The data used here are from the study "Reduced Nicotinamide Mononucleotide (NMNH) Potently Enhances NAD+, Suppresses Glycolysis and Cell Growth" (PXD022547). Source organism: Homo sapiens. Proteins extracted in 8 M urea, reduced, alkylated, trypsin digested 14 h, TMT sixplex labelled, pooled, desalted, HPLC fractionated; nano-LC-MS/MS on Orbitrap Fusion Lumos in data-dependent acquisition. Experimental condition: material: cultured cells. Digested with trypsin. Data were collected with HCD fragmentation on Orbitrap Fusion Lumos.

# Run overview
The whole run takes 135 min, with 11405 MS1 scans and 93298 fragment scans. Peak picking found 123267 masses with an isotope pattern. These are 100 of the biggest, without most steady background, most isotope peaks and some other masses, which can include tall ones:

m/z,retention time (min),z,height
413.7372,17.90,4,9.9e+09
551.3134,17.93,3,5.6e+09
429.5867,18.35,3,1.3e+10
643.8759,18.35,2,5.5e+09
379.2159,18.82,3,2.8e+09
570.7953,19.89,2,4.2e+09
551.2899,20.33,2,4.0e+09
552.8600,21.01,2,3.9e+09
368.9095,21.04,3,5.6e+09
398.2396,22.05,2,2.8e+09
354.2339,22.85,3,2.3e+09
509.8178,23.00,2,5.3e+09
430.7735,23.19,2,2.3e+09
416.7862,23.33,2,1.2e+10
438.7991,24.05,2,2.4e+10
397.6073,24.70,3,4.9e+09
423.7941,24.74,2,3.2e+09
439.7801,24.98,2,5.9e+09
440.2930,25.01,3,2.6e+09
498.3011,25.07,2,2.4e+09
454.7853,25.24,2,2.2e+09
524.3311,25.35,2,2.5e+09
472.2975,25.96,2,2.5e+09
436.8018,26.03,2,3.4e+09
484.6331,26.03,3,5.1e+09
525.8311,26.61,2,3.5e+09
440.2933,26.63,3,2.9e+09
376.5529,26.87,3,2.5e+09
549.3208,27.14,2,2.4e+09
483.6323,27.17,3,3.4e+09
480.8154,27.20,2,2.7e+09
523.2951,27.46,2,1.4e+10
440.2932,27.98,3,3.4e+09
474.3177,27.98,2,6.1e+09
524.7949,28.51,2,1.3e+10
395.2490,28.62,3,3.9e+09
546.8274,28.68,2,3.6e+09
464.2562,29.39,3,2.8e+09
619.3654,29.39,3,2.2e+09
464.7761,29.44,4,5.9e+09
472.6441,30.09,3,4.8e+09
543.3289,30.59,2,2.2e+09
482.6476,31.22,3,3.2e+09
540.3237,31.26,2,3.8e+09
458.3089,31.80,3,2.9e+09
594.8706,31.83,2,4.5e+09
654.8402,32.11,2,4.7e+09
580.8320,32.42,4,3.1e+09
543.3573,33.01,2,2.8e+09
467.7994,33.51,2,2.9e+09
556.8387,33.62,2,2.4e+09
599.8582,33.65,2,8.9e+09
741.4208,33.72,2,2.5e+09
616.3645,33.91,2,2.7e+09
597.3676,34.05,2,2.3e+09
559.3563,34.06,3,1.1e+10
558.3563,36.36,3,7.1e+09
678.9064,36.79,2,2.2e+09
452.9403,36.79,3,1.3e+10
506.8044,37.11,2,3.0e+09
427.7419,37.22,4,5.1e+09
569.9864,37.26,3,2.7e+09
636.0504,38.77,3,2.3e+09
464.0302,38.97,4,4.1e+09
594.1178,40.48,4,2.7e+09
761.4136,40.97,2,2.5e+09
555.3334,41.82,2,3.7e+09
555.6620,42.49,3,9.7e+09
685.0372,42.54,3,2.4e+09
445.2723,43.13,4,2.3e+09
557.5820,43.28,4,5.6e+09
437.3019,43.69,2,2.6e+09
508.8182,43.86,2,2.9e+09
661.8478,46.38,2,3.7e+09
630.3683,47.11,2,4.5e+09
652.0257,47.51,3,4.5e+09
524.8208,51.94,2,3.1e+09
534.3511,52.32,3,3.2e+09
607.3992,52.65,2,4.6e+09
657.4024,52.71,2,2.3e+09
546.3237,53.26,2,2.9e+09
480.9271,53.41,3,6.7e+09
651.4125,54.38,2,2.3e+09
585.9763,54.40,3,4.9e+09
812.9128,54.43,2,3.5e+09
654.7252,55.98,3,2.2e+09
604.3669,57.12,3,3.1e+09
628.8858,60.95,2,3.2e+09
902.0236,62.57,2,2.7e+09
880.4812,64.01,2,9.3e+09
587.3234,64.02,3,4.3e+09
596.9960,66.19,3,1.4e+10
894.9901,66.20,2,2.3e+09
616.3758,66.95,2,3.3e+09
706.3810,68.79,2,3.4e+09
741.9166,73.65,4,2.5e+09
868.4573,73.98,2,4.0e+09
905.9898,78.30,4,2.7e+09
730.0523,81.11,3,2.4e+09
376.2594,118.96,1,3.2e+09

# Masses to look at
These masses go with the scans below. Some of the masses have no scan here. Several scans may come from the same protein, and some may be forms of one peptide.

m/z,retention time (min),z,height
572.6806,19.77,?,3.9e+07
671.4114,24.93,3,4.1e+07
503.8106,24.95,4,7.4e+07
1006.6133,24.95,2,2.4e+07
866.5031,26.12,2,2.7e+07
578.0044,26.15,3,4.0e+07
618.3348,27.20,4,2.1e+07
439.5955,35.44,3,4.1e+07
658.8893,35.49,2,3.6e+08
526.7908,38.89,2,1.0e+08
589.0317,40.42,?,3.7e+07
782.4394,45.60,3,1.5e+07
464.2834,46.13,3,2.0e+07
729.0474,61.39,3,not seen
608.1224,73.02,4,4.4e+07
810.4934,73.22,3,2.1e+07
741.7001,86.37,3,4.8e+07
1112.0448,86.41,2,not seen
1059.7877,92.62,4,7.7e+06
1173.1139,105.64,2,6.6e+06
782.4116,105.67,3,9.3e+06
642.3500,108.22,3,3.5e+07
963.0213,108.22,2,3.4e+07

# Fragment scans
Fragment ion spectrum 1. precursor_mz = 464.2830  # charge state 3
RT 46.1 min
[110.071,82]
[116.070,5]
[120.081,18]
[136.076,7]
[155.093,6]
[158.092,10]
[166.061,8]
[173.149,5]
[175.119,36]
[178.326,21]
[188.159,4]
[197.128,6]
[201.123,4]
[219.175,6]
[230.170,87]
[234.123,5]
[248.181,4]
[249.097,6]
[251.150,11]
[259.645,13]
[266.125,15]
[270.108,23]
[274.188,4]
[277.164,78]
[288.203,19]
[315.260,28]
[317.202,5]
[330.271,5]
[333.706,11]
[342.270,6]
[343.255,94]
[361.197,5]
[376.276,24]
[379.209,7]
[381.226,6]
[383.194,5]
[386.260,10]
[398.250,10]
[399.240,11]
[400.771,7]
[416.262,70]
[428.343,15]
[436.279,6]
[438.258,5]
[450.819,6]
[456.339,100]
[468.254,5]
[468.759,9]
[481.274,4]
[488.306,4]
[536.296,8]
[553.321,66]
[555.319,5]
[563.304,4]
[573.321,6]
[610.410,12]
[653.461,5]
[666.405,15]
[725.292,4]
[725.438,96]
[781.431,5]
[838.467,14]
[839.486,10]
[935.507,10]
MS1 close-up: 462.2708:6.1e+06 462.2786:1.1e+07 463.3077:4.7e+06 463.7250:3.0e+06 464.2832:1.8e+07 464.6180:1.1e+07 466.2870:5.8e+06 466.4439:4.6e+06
Marked peaks:
  175.119 y1
  288.203 y2
  416.262 y3
  553.321 y4
  277.164 y4++
  666.405 y5
  333.706 y5++
  781.431 y6
  935.507 y8
  468.254 y8++
  343.255 b1
  456.339 b2
  610.410 b4
  725.438 b5
  158.092 y1-NH3
  398.250 y3-H2O
  536.296 y4-NH3
  315.260 a1
  428.343 a2
  251.150 internal IH
  266.125 internal HQ
  270.108 internal PGD
  379.209 internal IHQ
  383.194 internal LPGD
  110.071 immonium H
  230.170 whole tag
Best candidate: [+229.1629]-LLPGDIHQIR
How sure: 99%

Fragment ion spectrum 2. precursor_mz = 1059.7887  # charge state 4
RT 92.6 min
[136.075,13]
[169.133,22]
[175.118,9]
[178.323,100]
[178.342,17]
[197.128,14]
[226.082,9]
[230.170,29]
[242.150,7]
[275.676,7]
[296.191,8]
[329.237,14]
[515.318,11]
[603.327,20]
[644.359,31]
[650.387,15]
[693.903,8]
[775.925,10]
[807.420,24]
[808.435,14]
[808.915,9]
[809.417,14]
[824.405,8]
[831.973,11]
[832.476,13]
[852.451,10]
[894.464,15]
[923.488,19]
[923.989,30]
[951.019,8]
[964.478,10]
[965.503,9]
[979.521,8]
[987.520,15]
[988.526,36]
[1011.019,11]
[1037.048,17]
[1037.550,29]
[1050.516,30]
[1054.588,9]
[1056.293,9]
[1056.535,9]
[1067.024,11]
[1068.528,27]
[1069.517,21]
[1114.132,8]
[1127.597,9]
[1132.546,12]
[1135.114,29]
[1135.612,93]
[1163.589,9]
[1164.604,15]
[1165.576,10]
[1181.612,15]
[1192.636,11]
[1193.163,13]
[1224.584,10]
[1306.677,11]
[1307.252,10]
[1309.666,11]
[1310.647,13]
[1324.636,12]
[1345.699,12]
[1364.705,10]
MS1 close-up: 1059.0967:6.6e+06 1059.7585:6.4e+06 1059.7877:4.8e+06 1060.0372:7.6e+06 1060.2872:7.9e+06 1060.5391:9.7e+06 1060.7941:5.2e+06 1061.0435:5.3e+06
Marked peaks:
  175.118 y1
  603.327 y5
  923.488 y15++
  987.520 y16++
  1037.048 y17++
  1135.114 y19++
  329.237 b1
  515.318 b2
  644.359 b3
  807.420 b4
  894.464 b5
  1068.528 b7
  1181.612 b8
  1309.666 b9
  1050.516 b7-H2O
  1163.589 b8-H2O
  136.075 immonium Y
  230.170 whole tag
  923.989 y15++ 13C
  1037.550 y17++ 13C
Best candidate: [+229.1629]-VWEYSSSIQNSDNDLPVVQGSSSFSLK[+229.1629]GYPSLMR
How sure: 90%

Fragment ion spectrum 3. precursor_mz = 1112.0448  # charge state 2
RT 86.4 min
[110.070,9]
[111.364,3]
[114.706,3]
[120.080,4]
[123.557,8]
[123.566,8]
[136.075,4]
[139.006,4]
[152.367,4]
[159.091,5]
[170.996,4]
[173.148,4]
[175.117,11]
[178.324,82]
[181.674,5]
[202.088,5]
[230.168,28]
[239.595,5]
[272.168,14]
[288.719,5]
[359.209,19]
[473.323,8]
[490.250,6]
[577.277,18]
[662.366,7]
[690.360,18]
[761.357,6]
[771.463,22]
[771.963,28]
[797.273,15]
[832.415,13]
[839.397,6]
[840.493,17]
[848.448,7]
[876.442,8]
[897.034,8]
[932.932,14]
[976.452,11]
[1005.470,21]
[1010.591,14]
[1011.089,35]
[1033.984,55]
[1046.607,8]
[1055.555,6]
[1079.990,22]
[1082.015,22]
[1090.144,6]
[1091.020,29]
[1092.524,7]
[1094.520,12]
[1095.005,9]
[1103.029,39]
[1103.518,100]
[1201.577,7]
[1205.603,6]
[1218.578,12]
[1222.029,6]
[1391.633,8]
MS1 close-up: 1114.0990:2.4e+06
Marked peaks:
  175.117 y1
  272.168 y2
  832.415 y6
  1218.578 y10
  932.932 y15++
  359.209 b1
  490.250 b2
  577.277 b3
  690.360 b4
  876.442 b5
  1005.470 b6
  1092.524 b7
  1205.603 b8
  1391.633 b10
  976.452 b14++
  1201.577 y10-NH3
  662.366 a4
  848.448 a5
  1103.029 p-H2O++
  1103.518 p-NH3++
  159.091 immonium W
  230.168 whole tag
Best candidate: [+229.1629]-EMSLWESLGESWMRPR
How sure: 99%

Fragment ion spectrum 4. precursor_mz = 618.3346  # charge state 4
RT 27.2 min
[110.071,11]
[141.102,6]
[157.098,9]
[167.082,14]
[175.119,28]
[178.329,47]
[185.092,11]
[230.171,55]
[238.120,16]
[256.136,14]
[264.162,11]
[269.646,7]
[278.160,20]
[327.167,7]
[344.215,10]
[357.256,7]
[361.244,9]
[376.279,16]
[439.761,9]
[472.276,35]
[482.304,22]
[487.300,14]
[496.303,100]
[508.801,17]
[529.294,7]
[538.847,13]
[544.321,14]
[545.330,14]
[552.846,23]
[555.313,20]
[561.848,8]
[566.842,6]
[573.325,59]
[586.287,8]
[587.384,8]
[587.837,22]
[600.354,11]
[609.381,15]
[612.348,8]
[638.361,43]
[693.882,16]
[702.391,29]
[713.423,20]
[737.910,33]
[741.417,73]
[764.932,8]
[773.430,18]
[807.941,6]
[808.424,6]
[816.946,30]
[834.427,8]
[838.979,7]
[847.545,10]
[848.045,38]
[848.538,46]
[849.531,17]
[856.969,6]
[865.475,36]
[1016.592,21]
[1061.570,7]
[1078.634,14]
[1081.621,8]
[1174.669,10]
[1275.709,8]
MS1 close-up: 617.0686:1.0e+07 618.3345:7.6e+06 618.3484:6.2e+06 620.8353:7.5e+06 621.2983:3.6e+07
Marked peaks:
  175.119 y1
  1016.592 y6
  508.801 y6++
  544.321 y7++
  1174.669 y8
  587.837 y8++
  1275.709 y9
  638.361 y9++
  702.391 y10++
  737.910 y11++
  773.430 y12++
  816.946 y13++
  865.475 y14++
  344.215 b1
  472.276 b2
  573.325 b3
  741.417 b5
  693.882 y10-NH3++
  807.941 y13-H2O++
  808.424 y13-NH3++
  555.313 b3-H2O
  545.330 a3
  713.423 a5
  157.098 internal PS-CO
  167.082 internal PS-H2O
  185.092 internal PS
  327.167 internal QTP
  110.071 immonium H
  230.171 whole tag
Best candidate: [+229.1629]-NQTPAPSAAQTSAPSK[+229.1629]YHR
How sure: 99%

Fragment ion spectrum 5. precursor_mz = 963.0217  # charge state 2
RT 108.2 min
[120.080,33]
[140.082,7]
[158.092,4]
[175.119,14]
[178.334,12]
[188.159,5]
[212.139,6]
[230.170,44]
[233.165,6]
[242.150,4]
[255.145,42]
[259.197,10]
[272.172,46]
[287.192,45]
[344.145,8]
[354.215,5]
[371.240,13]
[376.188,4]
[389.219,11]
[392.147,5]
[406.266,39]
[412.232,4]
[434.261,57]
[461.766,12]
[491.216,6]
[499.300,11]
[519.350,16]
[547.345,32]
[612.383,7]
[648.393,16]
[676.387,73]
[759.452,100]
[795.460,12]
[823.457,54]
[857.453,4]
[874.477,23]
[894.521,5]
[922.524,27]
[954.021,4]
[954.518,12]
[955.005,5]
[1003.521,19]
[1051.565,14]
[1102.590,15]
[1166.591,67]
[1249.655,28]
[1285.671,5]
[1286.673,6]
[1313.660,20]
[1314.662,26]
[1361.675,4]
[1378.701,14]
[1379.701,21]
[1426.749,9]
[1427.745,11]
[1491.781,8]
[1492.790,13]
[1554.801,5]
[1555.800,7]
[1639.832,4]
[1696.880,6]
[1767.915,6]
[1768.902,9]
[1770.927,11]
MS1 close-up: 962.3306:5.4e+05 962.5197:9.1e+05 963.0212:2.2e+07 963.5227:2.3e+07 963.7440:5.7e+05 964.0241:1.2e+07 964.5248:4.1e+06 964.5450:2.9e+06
Marked peaks:
  175.119 y1
  272.172 y2
  371.240 y3
  499.300 y4
  612.383 y5
  759.452 y6
  874.477 y7
  1003.521 y8
  1102.590 y9
  1249.655 y10
  1378.701 y11
  1491.781 y12
  287.192 b1
  434.261 b2
  547.345 b3
  676.387 b4
  823.457 b5
  922.524 b6
  1051.565 b7
  1166.591 b8
  1313.660 b9
  1426.749 b10
  1554.801 b11
  158.092 y1-NH3
  255.145 y2-NH3
  354.215 y3-NH3
  857.453 y7-NH3
  1361.675 y11-NH3
  259.197 a1
  406.266 a2
  519.350 a3
  648.393 a4
  795.460 a5
  1285.671 a9
  954.021 p-H2O++
  954.518 p-NH3++
  242.150 internal IQ
  344.145 internal VED
  376.188 internal EFV
  389.219 internal FIQ
  392.147 internal EDF
  491.216 internal FVED
  120.080 immonium F
  230.170 whole tag
  1286.673 a9 13C
  1314.662 b9 13C
  1379.701 y11 13C
  1427.745 b10 13C
  1492.790 y12 13C
  1555.800 b11 13C
Best candidate: [+229.1629]-GFLEFVEDFIQVPR
How sure: 99%

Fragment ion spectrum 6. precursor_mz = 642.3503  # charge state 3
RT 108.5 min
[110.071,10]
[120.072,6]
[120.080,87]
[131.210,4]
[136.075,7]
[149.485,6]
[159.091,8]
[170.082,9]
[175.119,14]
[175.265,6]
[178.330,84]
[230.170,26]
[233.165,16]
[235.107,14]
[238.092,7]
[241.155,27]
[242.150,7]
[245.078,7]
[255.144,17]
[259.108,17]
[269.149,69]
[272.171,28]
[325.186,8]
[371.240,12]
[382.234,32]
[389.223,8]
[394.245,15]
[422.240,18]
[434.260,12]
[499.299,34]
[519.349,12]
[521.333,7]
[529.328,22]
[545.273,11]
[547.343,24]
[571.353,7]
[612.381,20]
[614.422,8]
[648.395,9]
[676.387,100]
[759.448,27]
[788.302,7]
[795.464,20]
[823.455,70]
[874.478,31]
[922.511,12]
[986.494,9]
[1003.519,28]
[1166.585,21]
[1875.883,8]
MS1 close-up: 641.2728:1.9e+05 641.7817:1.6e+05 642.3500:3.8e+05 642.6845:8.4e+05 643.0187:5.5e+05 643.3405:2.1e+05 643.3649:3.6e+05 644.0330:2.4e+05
The same neutral mass as scan 5, at another charge and at about the same time. Shared peaks include scan 5's y1, y2, y3, y4, y5, y6, y7 and y8.
Marked peaks:
  175.119 y1
  272.171 y2
  371.240 y3
  499.299 y4
  612.381 y5
  759.448 y6
  874.478 y7
  1003.519 y8
  434.260 b2
  547.343 b3
  676.387 b4
  823.455 b5
  1166.585 b8
  255.144 y2-NH3
  986.494 y8-NH3
  529.328 b3-H2O
  519.349 a3
  648.395 a4
  795.464 a5
  242.150 internal IQ
  245.078 internal ED
  325.186 internal QVP
  120.080 immonium F
  230.170 whole tag
Best candidate: [+229.1629]-GFLEFVEDFIQVPR
How sure: 99%

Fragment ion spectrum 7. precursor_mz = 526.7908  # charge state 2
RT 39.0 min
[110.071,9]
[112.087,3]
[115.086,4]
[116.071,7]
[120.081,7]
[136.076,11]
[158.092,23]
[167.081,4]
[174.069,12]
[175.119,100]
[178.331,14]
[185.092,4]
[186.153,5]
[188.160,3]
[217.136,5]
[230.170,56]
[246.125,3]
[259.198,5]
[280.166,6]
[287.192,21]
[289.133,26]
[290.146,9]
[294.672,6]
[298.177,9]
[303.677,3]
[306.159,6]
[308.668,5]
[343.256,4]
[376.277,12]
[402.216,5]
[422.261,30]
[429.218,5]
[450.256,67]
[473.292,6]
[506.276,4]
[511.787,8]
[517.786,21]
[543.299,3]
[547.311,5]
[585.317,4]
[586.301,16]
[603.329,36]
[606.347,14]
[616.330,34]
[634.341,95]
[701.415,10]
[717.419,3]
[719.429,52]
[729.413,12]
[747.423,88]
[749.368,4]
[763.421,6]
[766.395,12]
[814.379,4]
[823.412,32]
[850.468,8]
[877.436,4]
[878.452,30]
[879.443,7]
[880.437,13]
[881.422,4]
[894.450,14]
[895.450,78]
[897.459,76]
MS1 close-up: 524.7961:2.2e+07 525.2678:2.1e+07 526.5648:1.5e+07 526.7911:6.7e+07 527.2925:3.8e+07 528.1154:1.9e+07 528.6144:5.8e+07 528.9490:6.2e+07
Marked peaks:
  175.119 y1
  306.159 y2
  506.276 y4
  603.329 y5
  766.395 y6
  287.192 b1
  450.256 b2
  547.311 b3
  634.341 b4
  747.423 b5
  158.092 y1-NH3
  289.133 y2-NH3
  402.216 y3-NH3
  585.317 y5-H2O
  586.301 y5-NH3
  749.368 y6-NH3
  616.330 b4-H2O
  729.413 b5-H2O
  259.198 a1
  422.261 a2
  606.347 a4
  719.429 a5
  517.786 p-H2O++
  167.081 internal PS-H2O
  185.092 internal PS
  280.166 internal PSL-H2O
  298.177 internal PSL
  429.218 internal PSLM
  112.087 immonium R-NH3
  136.076 immonium Y
  230.170 whole tag
Best candidate: [+229.1629]-GYPSLMR
How sure: 99%

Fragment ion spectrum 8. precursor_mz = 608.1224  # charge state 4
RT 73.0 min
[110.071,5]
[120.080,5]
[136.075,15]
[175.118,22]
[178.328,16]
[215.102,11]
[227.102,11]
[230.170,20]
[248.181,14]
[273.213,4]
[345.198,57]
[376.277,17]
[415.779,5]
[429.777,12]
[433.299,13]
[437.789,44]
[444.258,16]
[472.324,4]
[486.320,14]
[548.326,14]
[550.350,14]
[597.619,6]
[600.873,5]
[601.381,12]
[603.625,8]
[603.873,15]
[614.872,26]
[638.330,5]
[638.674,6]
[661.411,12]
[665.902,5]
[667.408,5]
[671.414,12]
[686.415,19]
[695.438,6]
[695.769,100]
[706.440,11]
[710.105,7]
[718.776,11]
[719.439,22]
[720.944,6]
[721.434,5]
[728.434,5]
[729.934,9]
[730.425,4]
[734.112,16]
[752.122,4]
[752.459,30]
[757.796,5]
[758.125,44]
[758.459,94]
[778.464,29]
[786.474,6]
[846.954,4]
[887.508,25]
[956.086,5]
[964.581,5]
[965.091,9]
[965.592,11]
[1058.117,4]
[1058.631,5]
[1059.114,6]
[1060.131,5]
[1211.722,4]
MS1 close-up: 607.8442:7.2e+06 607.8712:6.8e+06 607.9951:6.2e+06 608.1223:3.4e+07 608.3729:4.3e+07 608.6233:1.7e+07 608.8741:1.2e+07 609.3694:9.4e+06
Marked peaks:
  175.118 y1
  437.789 y6++
  601.381 y9++
  665.902 y10++
  729.934 y11++
  786.474 y12++
  695.769 y15+++
  345.198 b1
  429.777 b4++
  486.320 b5++
  550.350 b6++
  614.872 b7++
  671.414 b8++
  720.944 b9++
  778.464 b10++
  667.408 b12+++
  686.415 b13+++
  719.439 b14+++
  752.459 b15+++
  603.625 p-H2O++++
  603.873 p-NH3++++
  215.102 internal VD
  230.170 whole tag
Best candidate: [+229.1629]-N[+0.9840]GK[+229.1629]VIQEIVDK[+229.1629]SGVVR
How sure: 98%

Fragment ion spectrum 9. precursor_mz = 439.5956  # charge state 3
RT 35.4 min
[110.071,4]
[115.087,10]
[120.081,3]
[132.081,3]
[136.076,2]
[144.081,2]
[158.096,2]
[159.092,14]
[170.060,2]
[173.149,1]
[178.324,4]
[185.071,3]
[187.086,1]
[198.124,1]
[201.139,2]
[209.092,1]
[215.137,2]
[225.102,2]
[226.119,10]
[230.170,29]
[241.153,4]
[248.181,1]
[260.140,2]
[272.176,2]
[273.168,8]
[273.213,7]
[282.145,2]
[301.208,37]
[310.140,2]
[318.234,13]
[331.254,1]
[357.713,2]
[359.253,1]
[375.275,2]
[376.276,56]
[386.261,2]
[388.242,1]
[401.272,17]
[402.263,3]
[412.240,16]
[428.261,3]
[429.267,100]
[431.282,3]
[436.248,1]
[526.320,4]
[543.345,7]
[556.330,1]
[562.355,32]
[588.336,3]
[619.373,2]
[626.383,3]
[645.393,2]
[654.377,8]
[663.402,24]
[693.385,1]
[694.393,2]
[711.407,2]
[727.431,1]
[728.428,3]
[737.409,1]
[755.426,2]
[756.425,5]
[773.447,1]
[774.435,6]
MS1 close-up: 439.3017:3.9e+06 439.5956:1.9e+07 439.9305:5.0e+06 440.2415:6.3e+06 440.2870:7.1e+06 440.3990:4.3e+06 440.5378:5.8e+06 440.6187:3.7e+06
Marked peaks:
  376.276 y1
  562.355 y2
  663.402 y3
  301.208 b1
  429.267 b2
  526.320 b3
  654.377 b4
  755.426 b5
  359.253 y1-NH3
  273.168 y2-NH3++
  645.393 y3-H2O
  773.447 y4-H2O
  774.435 y4-NH3
  436.248 y5-NH3++
  412.240 b2-NH3
  737.409 b5-H2O
  273.213 a1
  401.272 a2
  626.383 a4
  727.431 a5
  198.124 internal QP-CO
  226.119 internal QP
  159.092 immonium W
  230.170 whole tag
Best candidate: [+229.1629]-AQPQTWK[+229.1629]
How sure: 99%

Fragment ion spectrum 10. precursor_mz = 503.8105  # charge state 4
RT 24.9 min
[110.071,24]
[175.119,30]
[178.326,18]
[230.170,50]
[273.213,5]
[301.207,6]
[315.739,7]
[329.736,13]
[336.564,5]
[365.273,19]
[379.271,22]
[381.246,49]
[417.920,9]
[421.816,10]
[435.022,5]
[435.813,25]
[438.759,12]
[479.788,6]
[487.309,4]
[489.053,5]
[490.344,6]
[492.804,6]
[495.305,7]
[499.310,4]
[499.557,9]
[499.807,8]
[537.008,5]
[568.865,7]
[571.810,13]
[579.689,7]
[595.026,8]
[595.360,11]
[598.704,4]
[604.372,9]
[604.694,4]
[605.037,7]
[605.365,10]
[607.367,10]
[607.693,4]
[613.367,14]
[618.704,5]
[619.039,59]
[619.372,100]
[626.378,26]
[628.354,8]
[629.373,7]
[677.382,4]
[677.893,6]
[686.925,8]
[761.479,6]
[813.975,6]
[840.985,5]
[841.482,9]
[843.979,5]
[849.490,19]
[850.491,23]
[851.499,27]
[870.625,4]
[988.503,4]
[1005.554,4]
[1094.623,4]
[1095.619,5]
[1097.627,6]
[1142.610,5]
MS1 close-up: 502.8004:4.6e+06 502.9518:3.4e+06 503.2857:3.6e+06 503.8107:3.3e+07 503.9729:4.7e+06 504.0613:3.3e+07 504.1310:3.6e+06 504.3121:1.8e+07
Marked peaks:
  175.119 y1
  761.479 y4
  381.246 y4++
  438.759 y5++
  1005.554 y6
  1142.610 y7
  571.810 y7++
  628.354 y8++
  677.893 y9++
  301.207 b1
  329.736 b2++
  379.271 b3++
  870.625 b4
  435.813 b4++
  336.564 b5+++
  568.865 b6++
  626.378 b7++
  417.920 b7+++
  537.008 b8+++
  579.689 b9+++
  613.367 b10+++
  273.213 a1
  499.310 p-H2O++++
  499.557 p-NH3++++
  110.071 immonium H
  230.170 whole tag
  499.807 p-NH3++++ 13C
Best candidate: [+229.1629]-AK[+229.1629]VLHEDK[+229.1629]QTR
How sure: 99%

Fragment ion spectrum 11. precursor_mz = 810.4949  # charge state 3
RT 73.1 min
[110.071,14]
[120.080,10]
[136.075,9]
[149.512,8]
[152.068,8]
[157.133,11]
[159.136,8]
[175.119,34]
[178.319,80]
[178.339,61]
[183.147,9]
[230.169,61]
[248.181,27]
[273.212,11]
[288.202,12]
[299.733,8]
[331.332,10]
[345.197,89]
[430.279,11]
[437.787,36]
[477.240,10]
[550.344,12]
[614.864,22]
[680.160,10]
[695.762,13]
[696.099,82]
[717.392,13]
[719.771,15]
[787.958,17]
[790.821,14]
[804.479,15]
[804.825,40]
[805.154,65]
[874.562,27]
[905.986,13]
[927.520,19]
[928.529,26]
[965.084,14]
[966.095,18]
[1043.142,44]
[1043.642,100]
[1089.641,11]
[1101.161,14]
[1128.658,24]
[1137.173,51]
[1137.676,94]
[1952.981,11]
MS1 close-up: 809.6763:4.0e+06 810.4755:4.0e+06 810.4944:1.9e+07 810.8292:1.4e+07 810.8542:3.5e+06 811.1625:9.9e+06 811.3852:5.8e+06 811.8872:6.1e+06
Same neutral mass as scan 8, in a different charge state and at about the same time. Shared peaks include that scan's b1, b6++, b7++, y1, y6++ and y15+++.
Marked peaks:
  175.119 y1
  430.279 y4
  874.562 y6
  437.787 y6++
  1043.142 y15++
  695.762 y15+++
  345.197 b1
  550.344 b6++
  614.864 b7++
  804.479 p-H2O+++
  804.825 p-NH3+++
  230.169 whole tag
  805.154 p-NH3+++ 13C
  1043.642 y15++ 13C
Best candidate: [+229.1629]-N[+0.9840]GK[+229.1629]VIQEIVDK[+229.1629]SGVVR
How sure: 65%

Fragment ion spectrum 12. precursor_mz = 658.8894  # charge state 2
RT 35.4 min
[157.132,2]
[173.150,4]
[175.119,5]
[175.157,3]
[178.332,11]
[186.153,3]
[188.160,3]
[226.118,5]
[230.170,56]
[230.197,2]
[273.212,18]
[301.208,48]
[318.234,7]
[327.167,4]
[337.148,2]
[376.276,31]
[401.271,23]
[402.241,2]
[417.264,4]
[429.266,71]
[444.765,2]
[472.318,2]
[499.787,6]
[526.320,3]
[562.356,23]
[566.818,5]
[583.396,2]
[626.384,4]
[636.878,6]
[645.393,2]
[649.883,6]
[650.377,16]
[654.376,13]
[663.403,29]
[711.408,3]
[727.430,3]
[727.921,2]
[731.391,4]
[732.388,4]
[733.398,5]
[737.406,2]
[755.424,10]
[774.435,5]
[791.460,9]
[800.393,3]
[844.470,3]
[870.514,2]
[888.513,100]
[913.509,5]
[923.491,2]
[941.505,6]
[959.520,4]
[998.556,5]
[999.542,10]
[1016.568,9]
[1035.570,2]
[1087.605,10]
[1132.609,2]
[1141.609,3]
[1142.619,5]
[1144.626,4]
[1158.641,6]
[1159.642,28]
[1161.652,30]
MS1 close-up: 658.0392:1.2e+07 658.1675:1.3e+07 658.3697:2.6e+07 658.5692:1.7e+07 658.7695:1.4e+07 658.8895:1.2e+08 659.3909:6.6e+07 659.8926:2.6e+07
Same neutral mass as scan 9, in a different charge state and at about the same time. The peaks in common include that scan's b1, b2, b3, b4, b5, y1, y2 and y3.
Marked peaks:
  376.276 y1
  562.356 y2
  663.403 y3
  791.460 y4
  888.513 y5
  444.765 y5++
  1016.568 y6
  301.208 b1
  429.266 b2
  526.320 b3
  654.376 b4
  755.424 b5
  941.505 b6
  645.393 y3-H2O
  774.435 y4-NH3
  998.556 y6-H2O
  999.542 y6-NH3
  499.787 y6-H2O++
  923.491 b6-H2O
  273.212 a1
  401.271 a2
  626.384 a4
  727.430 a5
  913.509 a6
  649.883 p-H2O++
  650.377 p-NH3++
  226.118 internal QP
  327.167 internal PQT
  230.170 whole tag
Best candidate: [+229.1629]-AQPQTWK[+229.1629]
How sure: 99%

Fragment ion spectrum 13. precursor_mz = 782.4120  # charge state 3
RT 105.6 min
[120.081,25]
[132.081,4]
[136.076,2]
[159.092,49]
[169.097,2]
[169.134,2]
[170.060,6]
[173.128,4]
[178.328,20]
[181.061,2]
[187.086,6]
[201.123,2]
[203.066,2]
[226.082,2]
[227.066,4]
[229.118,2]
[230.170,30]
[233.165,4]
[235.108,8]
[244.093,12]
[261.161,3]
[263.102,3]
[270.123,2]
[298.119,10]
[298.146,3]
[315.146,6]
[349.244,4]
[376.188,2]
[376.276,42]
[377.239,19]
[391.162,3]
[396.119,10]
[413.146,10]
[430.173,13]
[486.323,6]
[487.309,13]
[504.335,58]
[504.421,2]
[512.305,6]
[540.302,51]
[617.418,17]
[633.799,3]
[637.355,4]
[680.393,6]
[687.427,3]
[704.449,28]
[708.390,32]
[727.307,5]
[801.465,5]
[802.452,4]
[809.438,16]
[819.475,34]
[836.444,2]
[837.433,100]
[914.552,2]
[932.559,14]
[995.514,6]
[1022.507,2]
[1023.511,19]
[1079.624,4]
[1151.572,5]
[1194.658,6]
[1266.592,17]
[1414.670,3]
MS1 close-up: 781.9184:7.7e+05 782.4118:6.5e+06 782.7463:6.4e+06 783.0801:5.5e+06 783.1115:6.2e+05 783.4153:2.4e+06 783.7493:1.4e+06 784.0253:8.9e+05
Marked peaks:
  376.276 y1
  504.335 y2
  617.418 y3
  704.449 y4
  819.475 y5
  932.559 y6
  1079.624 y7
  1194.658 y8
  377.239 b1
  540.302 b2
  637.355 b3
  708.390 b4
  837.433 b5
  1023.511 b6
  1151.572 b7
  1266.592 b8
  486.323 y2-H2O
  487.309 y2-NH3
  687.427 y4-NH3
  801.465 y5-H2O
  802.452 y5-NH3
  914.552 y6-H2O
  349.244 a1
  512.305 a2
  680.393 a4
  809.438 a5
  995.514 a6
  169.097 internal PA
  173.128 internal SL-CO
  201.123 internal SL
  203.066 internal DS
  229.118 internal LD
  233.165 internal FL-CO
  235.108 internal DF-CO
  244.093 internal QD
  261.161 internal FL
  263.102 internal DF
  315.146 internal WQ
  376.188 internal DFL
  391.162 internal QDF
  430.173 internal WQD
  727.307 internal PAEWQD
  120.081 immonium F
  136.076 immonium Y
  159.092 immonium W
  230.170 whole tag
Best candidate: [+229.1629]-FYPAEWQDFLDSLQK[+229.1629]
How sure: 99%

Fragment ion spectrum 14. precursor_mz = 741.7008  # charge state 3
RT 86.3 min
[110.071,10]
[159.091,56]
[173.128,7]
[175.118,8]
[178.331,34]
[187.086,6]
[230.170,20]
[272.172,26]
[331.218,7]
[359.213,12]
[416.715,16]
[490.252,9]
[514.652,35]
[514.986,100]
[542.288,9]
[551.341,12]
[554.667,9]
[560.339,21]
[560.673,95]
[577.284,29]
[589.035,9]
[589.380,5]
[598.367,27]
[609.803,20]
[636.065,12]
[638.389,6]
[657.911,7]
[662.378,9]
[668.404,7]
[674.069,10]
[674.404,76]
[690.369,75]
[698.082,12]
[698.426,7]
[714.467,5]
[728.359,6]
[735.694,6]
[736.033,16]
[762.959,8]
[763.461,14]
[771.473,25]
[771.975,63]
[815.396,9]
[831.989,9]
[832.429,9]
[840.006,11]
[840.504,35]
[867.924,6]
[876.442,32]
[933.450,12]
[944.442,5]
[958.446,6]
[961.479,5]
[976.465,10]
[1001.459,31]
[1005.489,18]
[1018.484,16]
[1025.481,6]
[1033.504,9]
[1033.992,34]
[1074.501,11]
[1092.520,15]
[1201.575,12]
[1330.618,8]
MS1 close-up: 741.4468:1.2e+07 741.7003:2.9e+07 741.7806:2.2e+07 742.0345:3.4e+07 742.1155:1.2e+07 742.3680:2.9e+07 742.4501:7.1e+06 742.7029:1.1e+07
Same neutral mass as scan 3, in a different charge state and at about the same time. Recurring here: that scan's b4, b5, b6, b7, b14++, y1, y2 and y6.
Marked peaks:
  175.118 y1
  272.172 y2
  832.429 y6
  416.715 y6++
  1018.484 y8
  609.803 y10++
  359.213 b1
  490.252 b2
  577.284 b3
  690.369 b4
  876.442 b5
  1005.489 b6
  1092.520 b7
  976.465 b14++
  542.288 y4-NH3
  728.359 y5-NH3
  815.396 y6-NH3
  944.442 y7-NH3
  1001.459 y8-NH3
  1201.575 y10-NH3
  1330.618 y11-NH3
  1074.501 b7-H2O
  331.218 a1
  662.378 a4
  735.694 p-H2O+++
  159.091 immonium W
  230.170 whole tag
  736.033 p-H2O+++ 13C
Best candidate: [+229.1629]-EMSLWESLGESWMRPR
How sure: 99%

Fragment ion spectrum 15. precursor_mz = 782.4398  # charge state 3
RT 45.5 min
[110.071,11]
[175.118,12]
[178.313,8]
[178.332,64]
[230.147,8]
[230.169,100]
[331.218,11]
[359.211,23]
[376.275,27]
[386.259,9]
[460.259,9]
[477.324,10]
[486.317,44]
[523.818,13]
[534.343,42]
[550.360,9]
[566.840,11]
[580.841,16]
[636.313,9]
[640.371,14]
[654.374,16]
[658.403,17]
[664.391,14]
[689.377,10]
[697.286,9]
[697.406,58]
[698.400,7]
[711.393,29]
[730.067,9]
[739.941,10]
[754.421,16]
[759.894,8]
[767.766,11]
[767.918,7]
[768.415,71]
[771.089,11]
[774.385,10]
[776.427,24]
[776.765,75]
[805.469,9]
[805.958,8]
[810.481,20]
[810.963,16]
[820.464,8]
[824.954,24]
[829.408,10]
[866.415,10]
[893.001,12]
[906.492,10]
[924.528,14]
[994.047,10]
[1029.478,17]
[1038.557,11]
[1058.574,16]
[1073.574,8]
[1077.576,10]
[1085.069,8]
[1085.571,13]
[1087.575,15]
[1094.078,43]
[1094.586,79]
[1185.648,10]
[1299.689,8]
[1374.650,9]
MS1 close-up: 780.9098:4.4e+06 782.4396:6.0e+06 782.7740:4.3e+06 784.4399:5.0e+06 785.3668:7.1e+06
Marked peaks:
  376.275 y1
  477.324 y2
  534.343 y3
  697.406 y4
  810.481 y5
  924.528 y6
  1185.648 y8
  1299.689 y9
  893.001 y11++
  994.047 y13++
  359.211 b1
  460.259 b2
  689.377 b4
  523.818 b5++
  580.841 b6++
  654.374 b7++
  711.393 b8++
  768.415 b9++
  824.954 b10++
  906.492 b11++
  820.464 y10-NH3++
  759.894 b9-NH3++
  331.218 a1
  776.427 p-H2O+++
  776.765 p-NH3+++
  230.169 whole tag
Best candidate: [+229.1629]-ETTQK[+229.1629]NFNNLYGTK[+229.1629]
How sure: 99%

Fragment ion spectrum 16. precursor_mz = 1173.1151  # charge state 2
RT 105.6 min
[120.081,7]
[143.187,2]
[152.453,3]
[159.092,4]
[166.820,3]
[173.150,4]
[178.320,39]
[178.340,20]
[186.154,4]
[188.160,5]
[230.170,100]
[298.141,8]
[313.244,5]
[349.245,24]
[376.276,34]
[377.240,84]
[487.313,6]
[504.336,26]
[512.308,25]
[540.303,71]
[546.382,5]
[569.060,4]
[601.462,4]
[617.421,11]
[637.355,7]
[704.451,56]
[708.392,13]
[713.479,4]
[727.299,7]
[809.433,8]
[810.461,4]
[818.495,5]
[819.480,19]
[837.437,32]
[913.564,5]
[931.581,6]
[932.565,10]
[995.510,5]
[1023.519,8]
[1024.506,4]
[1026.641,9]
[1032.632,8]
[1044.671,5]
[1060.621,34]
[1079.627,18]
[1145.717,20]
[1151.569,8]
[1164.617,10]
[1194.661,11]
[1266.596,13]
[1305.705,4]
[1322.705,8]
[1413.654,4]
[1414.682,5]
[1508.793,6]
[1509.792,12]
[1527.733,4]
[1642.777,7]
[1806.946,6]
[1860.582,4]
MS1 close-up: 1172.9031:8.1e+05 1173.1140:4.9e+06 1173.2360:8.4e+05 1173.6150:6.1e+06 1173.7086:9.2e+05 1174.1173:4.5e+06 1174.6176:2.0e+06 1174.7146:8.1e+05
Same neutral mass as scan 13, at another charge and at about the same time. Shared peaks include that scan's y1, y2, y3, y4, y5, y6, y7 and y8.
Marked peaks:
  376.276 y1
  504.336 y2
  617.421 y3
  704.451 y4
  819.480 y5
  932.565 y6
  1079.627 y7
  1194.661 y8
  1322.705 y9
  1508.793 y10
  377.240 b1
  540.303 b2
  637.355 b3
  708.392 b4
  837.437 b5
  1023.519 b6
  1151.569 b7
  1266.596 b8
  1413.654 b9
  487.313 y2-NH3
  1305.705 y9-NH3
  349.245 a1
  512.308 a2
  1164.617 p-NH3++
  298.141 internal PAE
  120.081 immonium F
  159.092 immonium W
  230.170 whole tag
Best candidate: [+229.1629]-FYPAEWQDFLDSLQK[+229.1629]
How sure: 99%

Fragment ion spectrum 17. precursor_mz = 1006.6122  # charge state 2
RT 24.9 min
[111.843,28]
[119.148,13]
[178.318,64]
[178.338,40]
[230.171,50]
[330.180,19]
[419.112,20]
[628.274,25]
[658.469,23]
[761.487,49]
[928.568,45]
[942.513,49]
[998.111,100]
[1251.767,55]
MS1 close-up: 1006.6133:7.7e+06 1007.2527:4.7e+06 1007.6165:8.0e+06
Marked peaks:
  761.487 y4
  658.469 b2
  1251.767 b7
  998.111 p-NH3++
  230.171 whole tag
Best candidate: [+229.1629]-AK[+229.1629]VLHEDK[+229.1629]QTR
How sure: 60%

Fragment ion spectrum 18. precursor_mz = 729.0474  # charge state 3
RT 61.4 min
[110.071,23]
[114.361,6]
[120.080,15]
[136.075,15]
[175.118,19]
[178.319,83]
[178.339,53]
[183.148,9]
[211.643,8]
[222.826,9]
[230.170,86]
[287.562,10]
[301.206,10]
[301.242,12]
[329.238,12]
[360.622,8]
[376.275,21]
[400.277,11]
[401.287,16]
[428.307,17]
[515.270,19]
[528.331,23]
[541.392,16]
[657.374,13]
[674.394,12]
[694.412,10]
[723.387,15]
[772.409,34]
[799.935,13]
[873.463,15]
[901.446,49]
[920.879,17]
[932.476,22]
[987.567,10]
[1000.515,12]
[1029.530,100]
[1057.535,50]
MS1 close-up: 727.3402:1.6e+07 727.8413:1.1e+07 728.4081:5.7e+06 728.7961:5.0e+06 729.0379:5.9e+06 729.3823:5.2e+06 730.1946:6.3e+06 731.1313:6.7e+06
Marked peaks:
  175.118 y1
  401.287 y3
  674.394 y6
  932.476 y9
  1029.530 y10
  515.270 y10++
  301.206 b1
  400.277 b2
  528.331 b3
  657.374 b4
  772.409 b5
  901.446 b6
  1000.515 b7
  1057.535 b8
  230.170 whole tag
Best candidate: [+229.1629]-AVQEDEVGVPGSNSADLLR
How sure: 99%

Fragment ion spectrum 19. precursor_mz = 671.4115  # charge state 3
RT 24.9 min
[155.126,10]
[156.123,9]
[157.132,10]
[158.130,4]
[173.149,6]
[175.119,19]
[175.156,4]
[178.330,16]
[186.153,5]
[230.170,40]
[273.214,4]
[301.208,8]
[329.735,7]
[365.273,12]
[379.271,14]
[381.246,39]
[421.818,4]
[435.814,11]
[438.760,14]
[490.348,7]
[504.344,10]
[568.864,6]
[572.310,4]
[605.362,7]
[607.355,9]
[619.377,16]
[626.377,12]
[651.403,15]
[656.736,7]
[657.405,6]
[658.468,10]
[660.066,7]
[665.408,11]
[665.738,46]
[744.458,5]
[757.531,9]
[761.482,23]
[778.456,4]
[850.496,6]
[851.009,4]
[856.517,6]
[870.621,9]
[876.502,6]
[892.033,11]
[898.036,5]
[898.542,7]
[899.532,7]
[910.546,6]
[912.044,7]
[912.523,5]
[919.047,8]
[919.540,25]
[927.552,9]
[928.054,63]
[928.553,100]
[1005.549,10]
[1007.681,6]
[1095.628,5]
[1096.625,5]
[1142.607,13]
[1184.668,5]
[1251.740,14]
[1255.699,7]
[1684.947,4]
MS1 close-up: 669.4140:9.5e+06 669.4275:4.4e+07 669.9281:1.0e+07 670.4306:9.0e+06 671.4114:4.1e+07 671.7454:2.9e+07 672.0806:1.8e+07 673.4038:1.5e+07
The same neutral mass as scan 10, in a different charge state and at about the same time. Recurring here: scan 10's b6++, b7++, y1, y4, y4++, y5++, y6 and y7.
Marked peaks:
  175.119 y1
  761.482 y4
  381.246 y4++
  876.502 y5
  438.760 y5++
  1005.549 y6
  1142.607 y7
  1255.699 y8
  856.517 y10++
  301.208 b1
  658.468 b2
  329.735 b2++
  757.531 b3
  379.271 b3++
  870.621 b4
  435.814 b4++
  1007.681 b5
  504.344 b5++
  568.864 b6++
  1251.740 b7
  626.377 b7++
  744.458 y4-NH3
  910.546 b10-H2O++
  273.214 a1
  665.408 p-H2O+++
  665.738 p-NH3+++
  230.170 whole tag
Best candidate: [+229.1629]-AK[+229.1629]VLHEDK[+229.1629]QTR
How sure: 99%

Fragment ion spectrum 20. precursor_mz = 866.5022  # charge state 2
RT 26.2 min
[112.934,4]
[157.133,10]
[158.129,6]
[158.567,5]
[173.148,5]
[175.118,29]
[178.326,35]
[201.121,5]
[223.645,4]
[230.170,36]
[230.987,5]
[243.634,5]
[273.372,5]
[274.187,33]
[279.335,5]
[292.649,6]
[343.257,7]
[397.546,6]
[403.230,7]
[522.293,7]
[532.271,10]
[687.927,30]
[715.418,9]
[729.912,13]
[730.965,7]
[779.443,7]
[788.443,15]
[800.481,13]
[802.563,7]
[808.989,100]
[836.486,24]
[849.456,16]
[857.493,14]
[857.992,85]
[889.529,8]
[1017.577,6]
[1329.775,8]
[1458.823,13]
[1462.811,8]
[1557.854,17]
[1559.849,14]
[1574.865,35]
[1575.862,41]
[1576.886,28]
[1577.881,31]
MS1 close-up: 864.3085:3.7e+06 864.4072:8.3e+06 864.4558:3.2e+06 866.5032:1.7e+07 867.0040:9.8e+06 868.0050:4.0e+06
Marked peaks:
  175.118 y1
  274.187 y2
  403.230 y3
  532.271 y4
  889.529 y5
  1017.577 y6
  687.927 y7++
  808.989 y9++
  715.418 b4
  1329.775 b7
  1458.823 b8
  729.912 b8++
  779.443 b9++
  800.481 y9-NH3++
  201.121 a2
  857.493 p-H2O++
  857.992 p-NH3++
  230.170 whole tag
Best candidate: DLEK[+229.1629]QK[+229.1629]EEVR
How sure: 99%

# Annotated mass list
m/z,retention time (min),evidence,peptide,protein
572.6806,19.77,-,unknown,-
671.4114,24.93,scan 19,[+229.1629]-AK[+229.1629]VLHEDK[+229.1629]QTR,TRIM29
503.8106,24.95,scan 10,[+229.1629]-AK[+229.1629]VLHEDK[+229.1629]QTR,TRIM29
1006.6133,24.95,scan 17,[+229.1629]-AK[+229.1629]VLHEDK[+229.1629]QTR (uncertain),"TRIM29, if the peptide is right"
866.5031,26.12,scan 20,DLEK[+229.1629]QK[+229.1629]EEVR,TRIM29
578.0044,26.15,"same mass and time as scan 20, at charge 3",DLEK[+229.1629]QK[+229.1629]EEVR,TRIM29
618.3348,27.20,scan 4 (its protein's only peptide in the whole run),[+229.1629]-NQTPAPSAAQTSAPSK[+229.1629]YHR,DIP2B (rests on one peptide)
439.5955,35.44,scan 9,[+229.1629]-AQPQTWK[+229.1629],TRIM29
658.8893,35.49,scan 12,[+229.1629]-AQPQTWK[+229.1629],TRIM29
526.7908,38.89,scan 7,[+229.1629]-GYPSLMR,TRIM29
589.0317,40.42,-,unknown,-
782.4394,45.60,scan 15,[+229.1629]-ETTQK[+229.1629]NFNNLYGTK[+229.1629],TRIM29
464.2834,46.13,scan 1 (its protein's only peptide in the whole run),[+229.1629]-LLPGDIHQIR,DOCK1 (rests on one peptide)
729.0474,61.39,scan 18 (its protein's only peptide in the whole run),[+229.1629]-AVQEDEVGVPGSNSADLLR,NBAS (rests on one peptide)
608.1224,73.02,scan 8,[+229.1629]-N[+0.9840]GK[+229.1629]VIQEIVDK[+229.1629]SGVVR,FXR1 (or a close relative)
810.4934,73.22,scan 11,[+229.1629]-N[+0.9840]GK[+229.1629]VIQEIVDK[+229.1629]SGVVR (uncertain),"FXR1 (or a close relative), if the peptide is right"
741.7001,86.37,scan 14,[+229.1629]-EMSLWESLGESWMRPR,EPS8L2
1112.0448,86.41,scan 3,[+229.1629]-EMSLWESLGESWMRPR,EPS8L2
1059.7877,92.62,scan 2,[+229.1629]-VWEYSSSIQNSDNDLPVVQGSSSFSLK[+229.1629]GYPSLMR,TRIM29
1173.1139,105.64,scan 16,[+229.1629]-FYPAEWQDFLDSLQK[+229.1629],NOP16
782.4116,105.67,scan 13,[+229.1629]-FYPAEWQDFLDSLQK[+229.1629],NOP16
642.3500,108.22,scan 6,[+229.1629]-GFLEFVEDFIQVPR,FXR1
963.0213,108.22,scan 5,[+229.1629]-GFLEFVEDFIQVPR,FXR1

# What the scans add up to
- Scans 2, 7, 9, 10, 12, 15, 19 and 20: 6 peptides of Tripartite motif-containing protein 29 (TRIM29, Q14134). These scans cover residues 320-329, 354-364, 496-509, 516-549 and 555-561 of its 588 residues. Scan 17 may belong here too.
- Scans 5, 6 and 8: 2 peptides of RNA-binding protein FXR1 (FXR1, P51114). These scans cover residues 277-290 and 300-315 of its 621 residues. 1 of the peptides could also come from a close relative. Scan 11 may belong here too.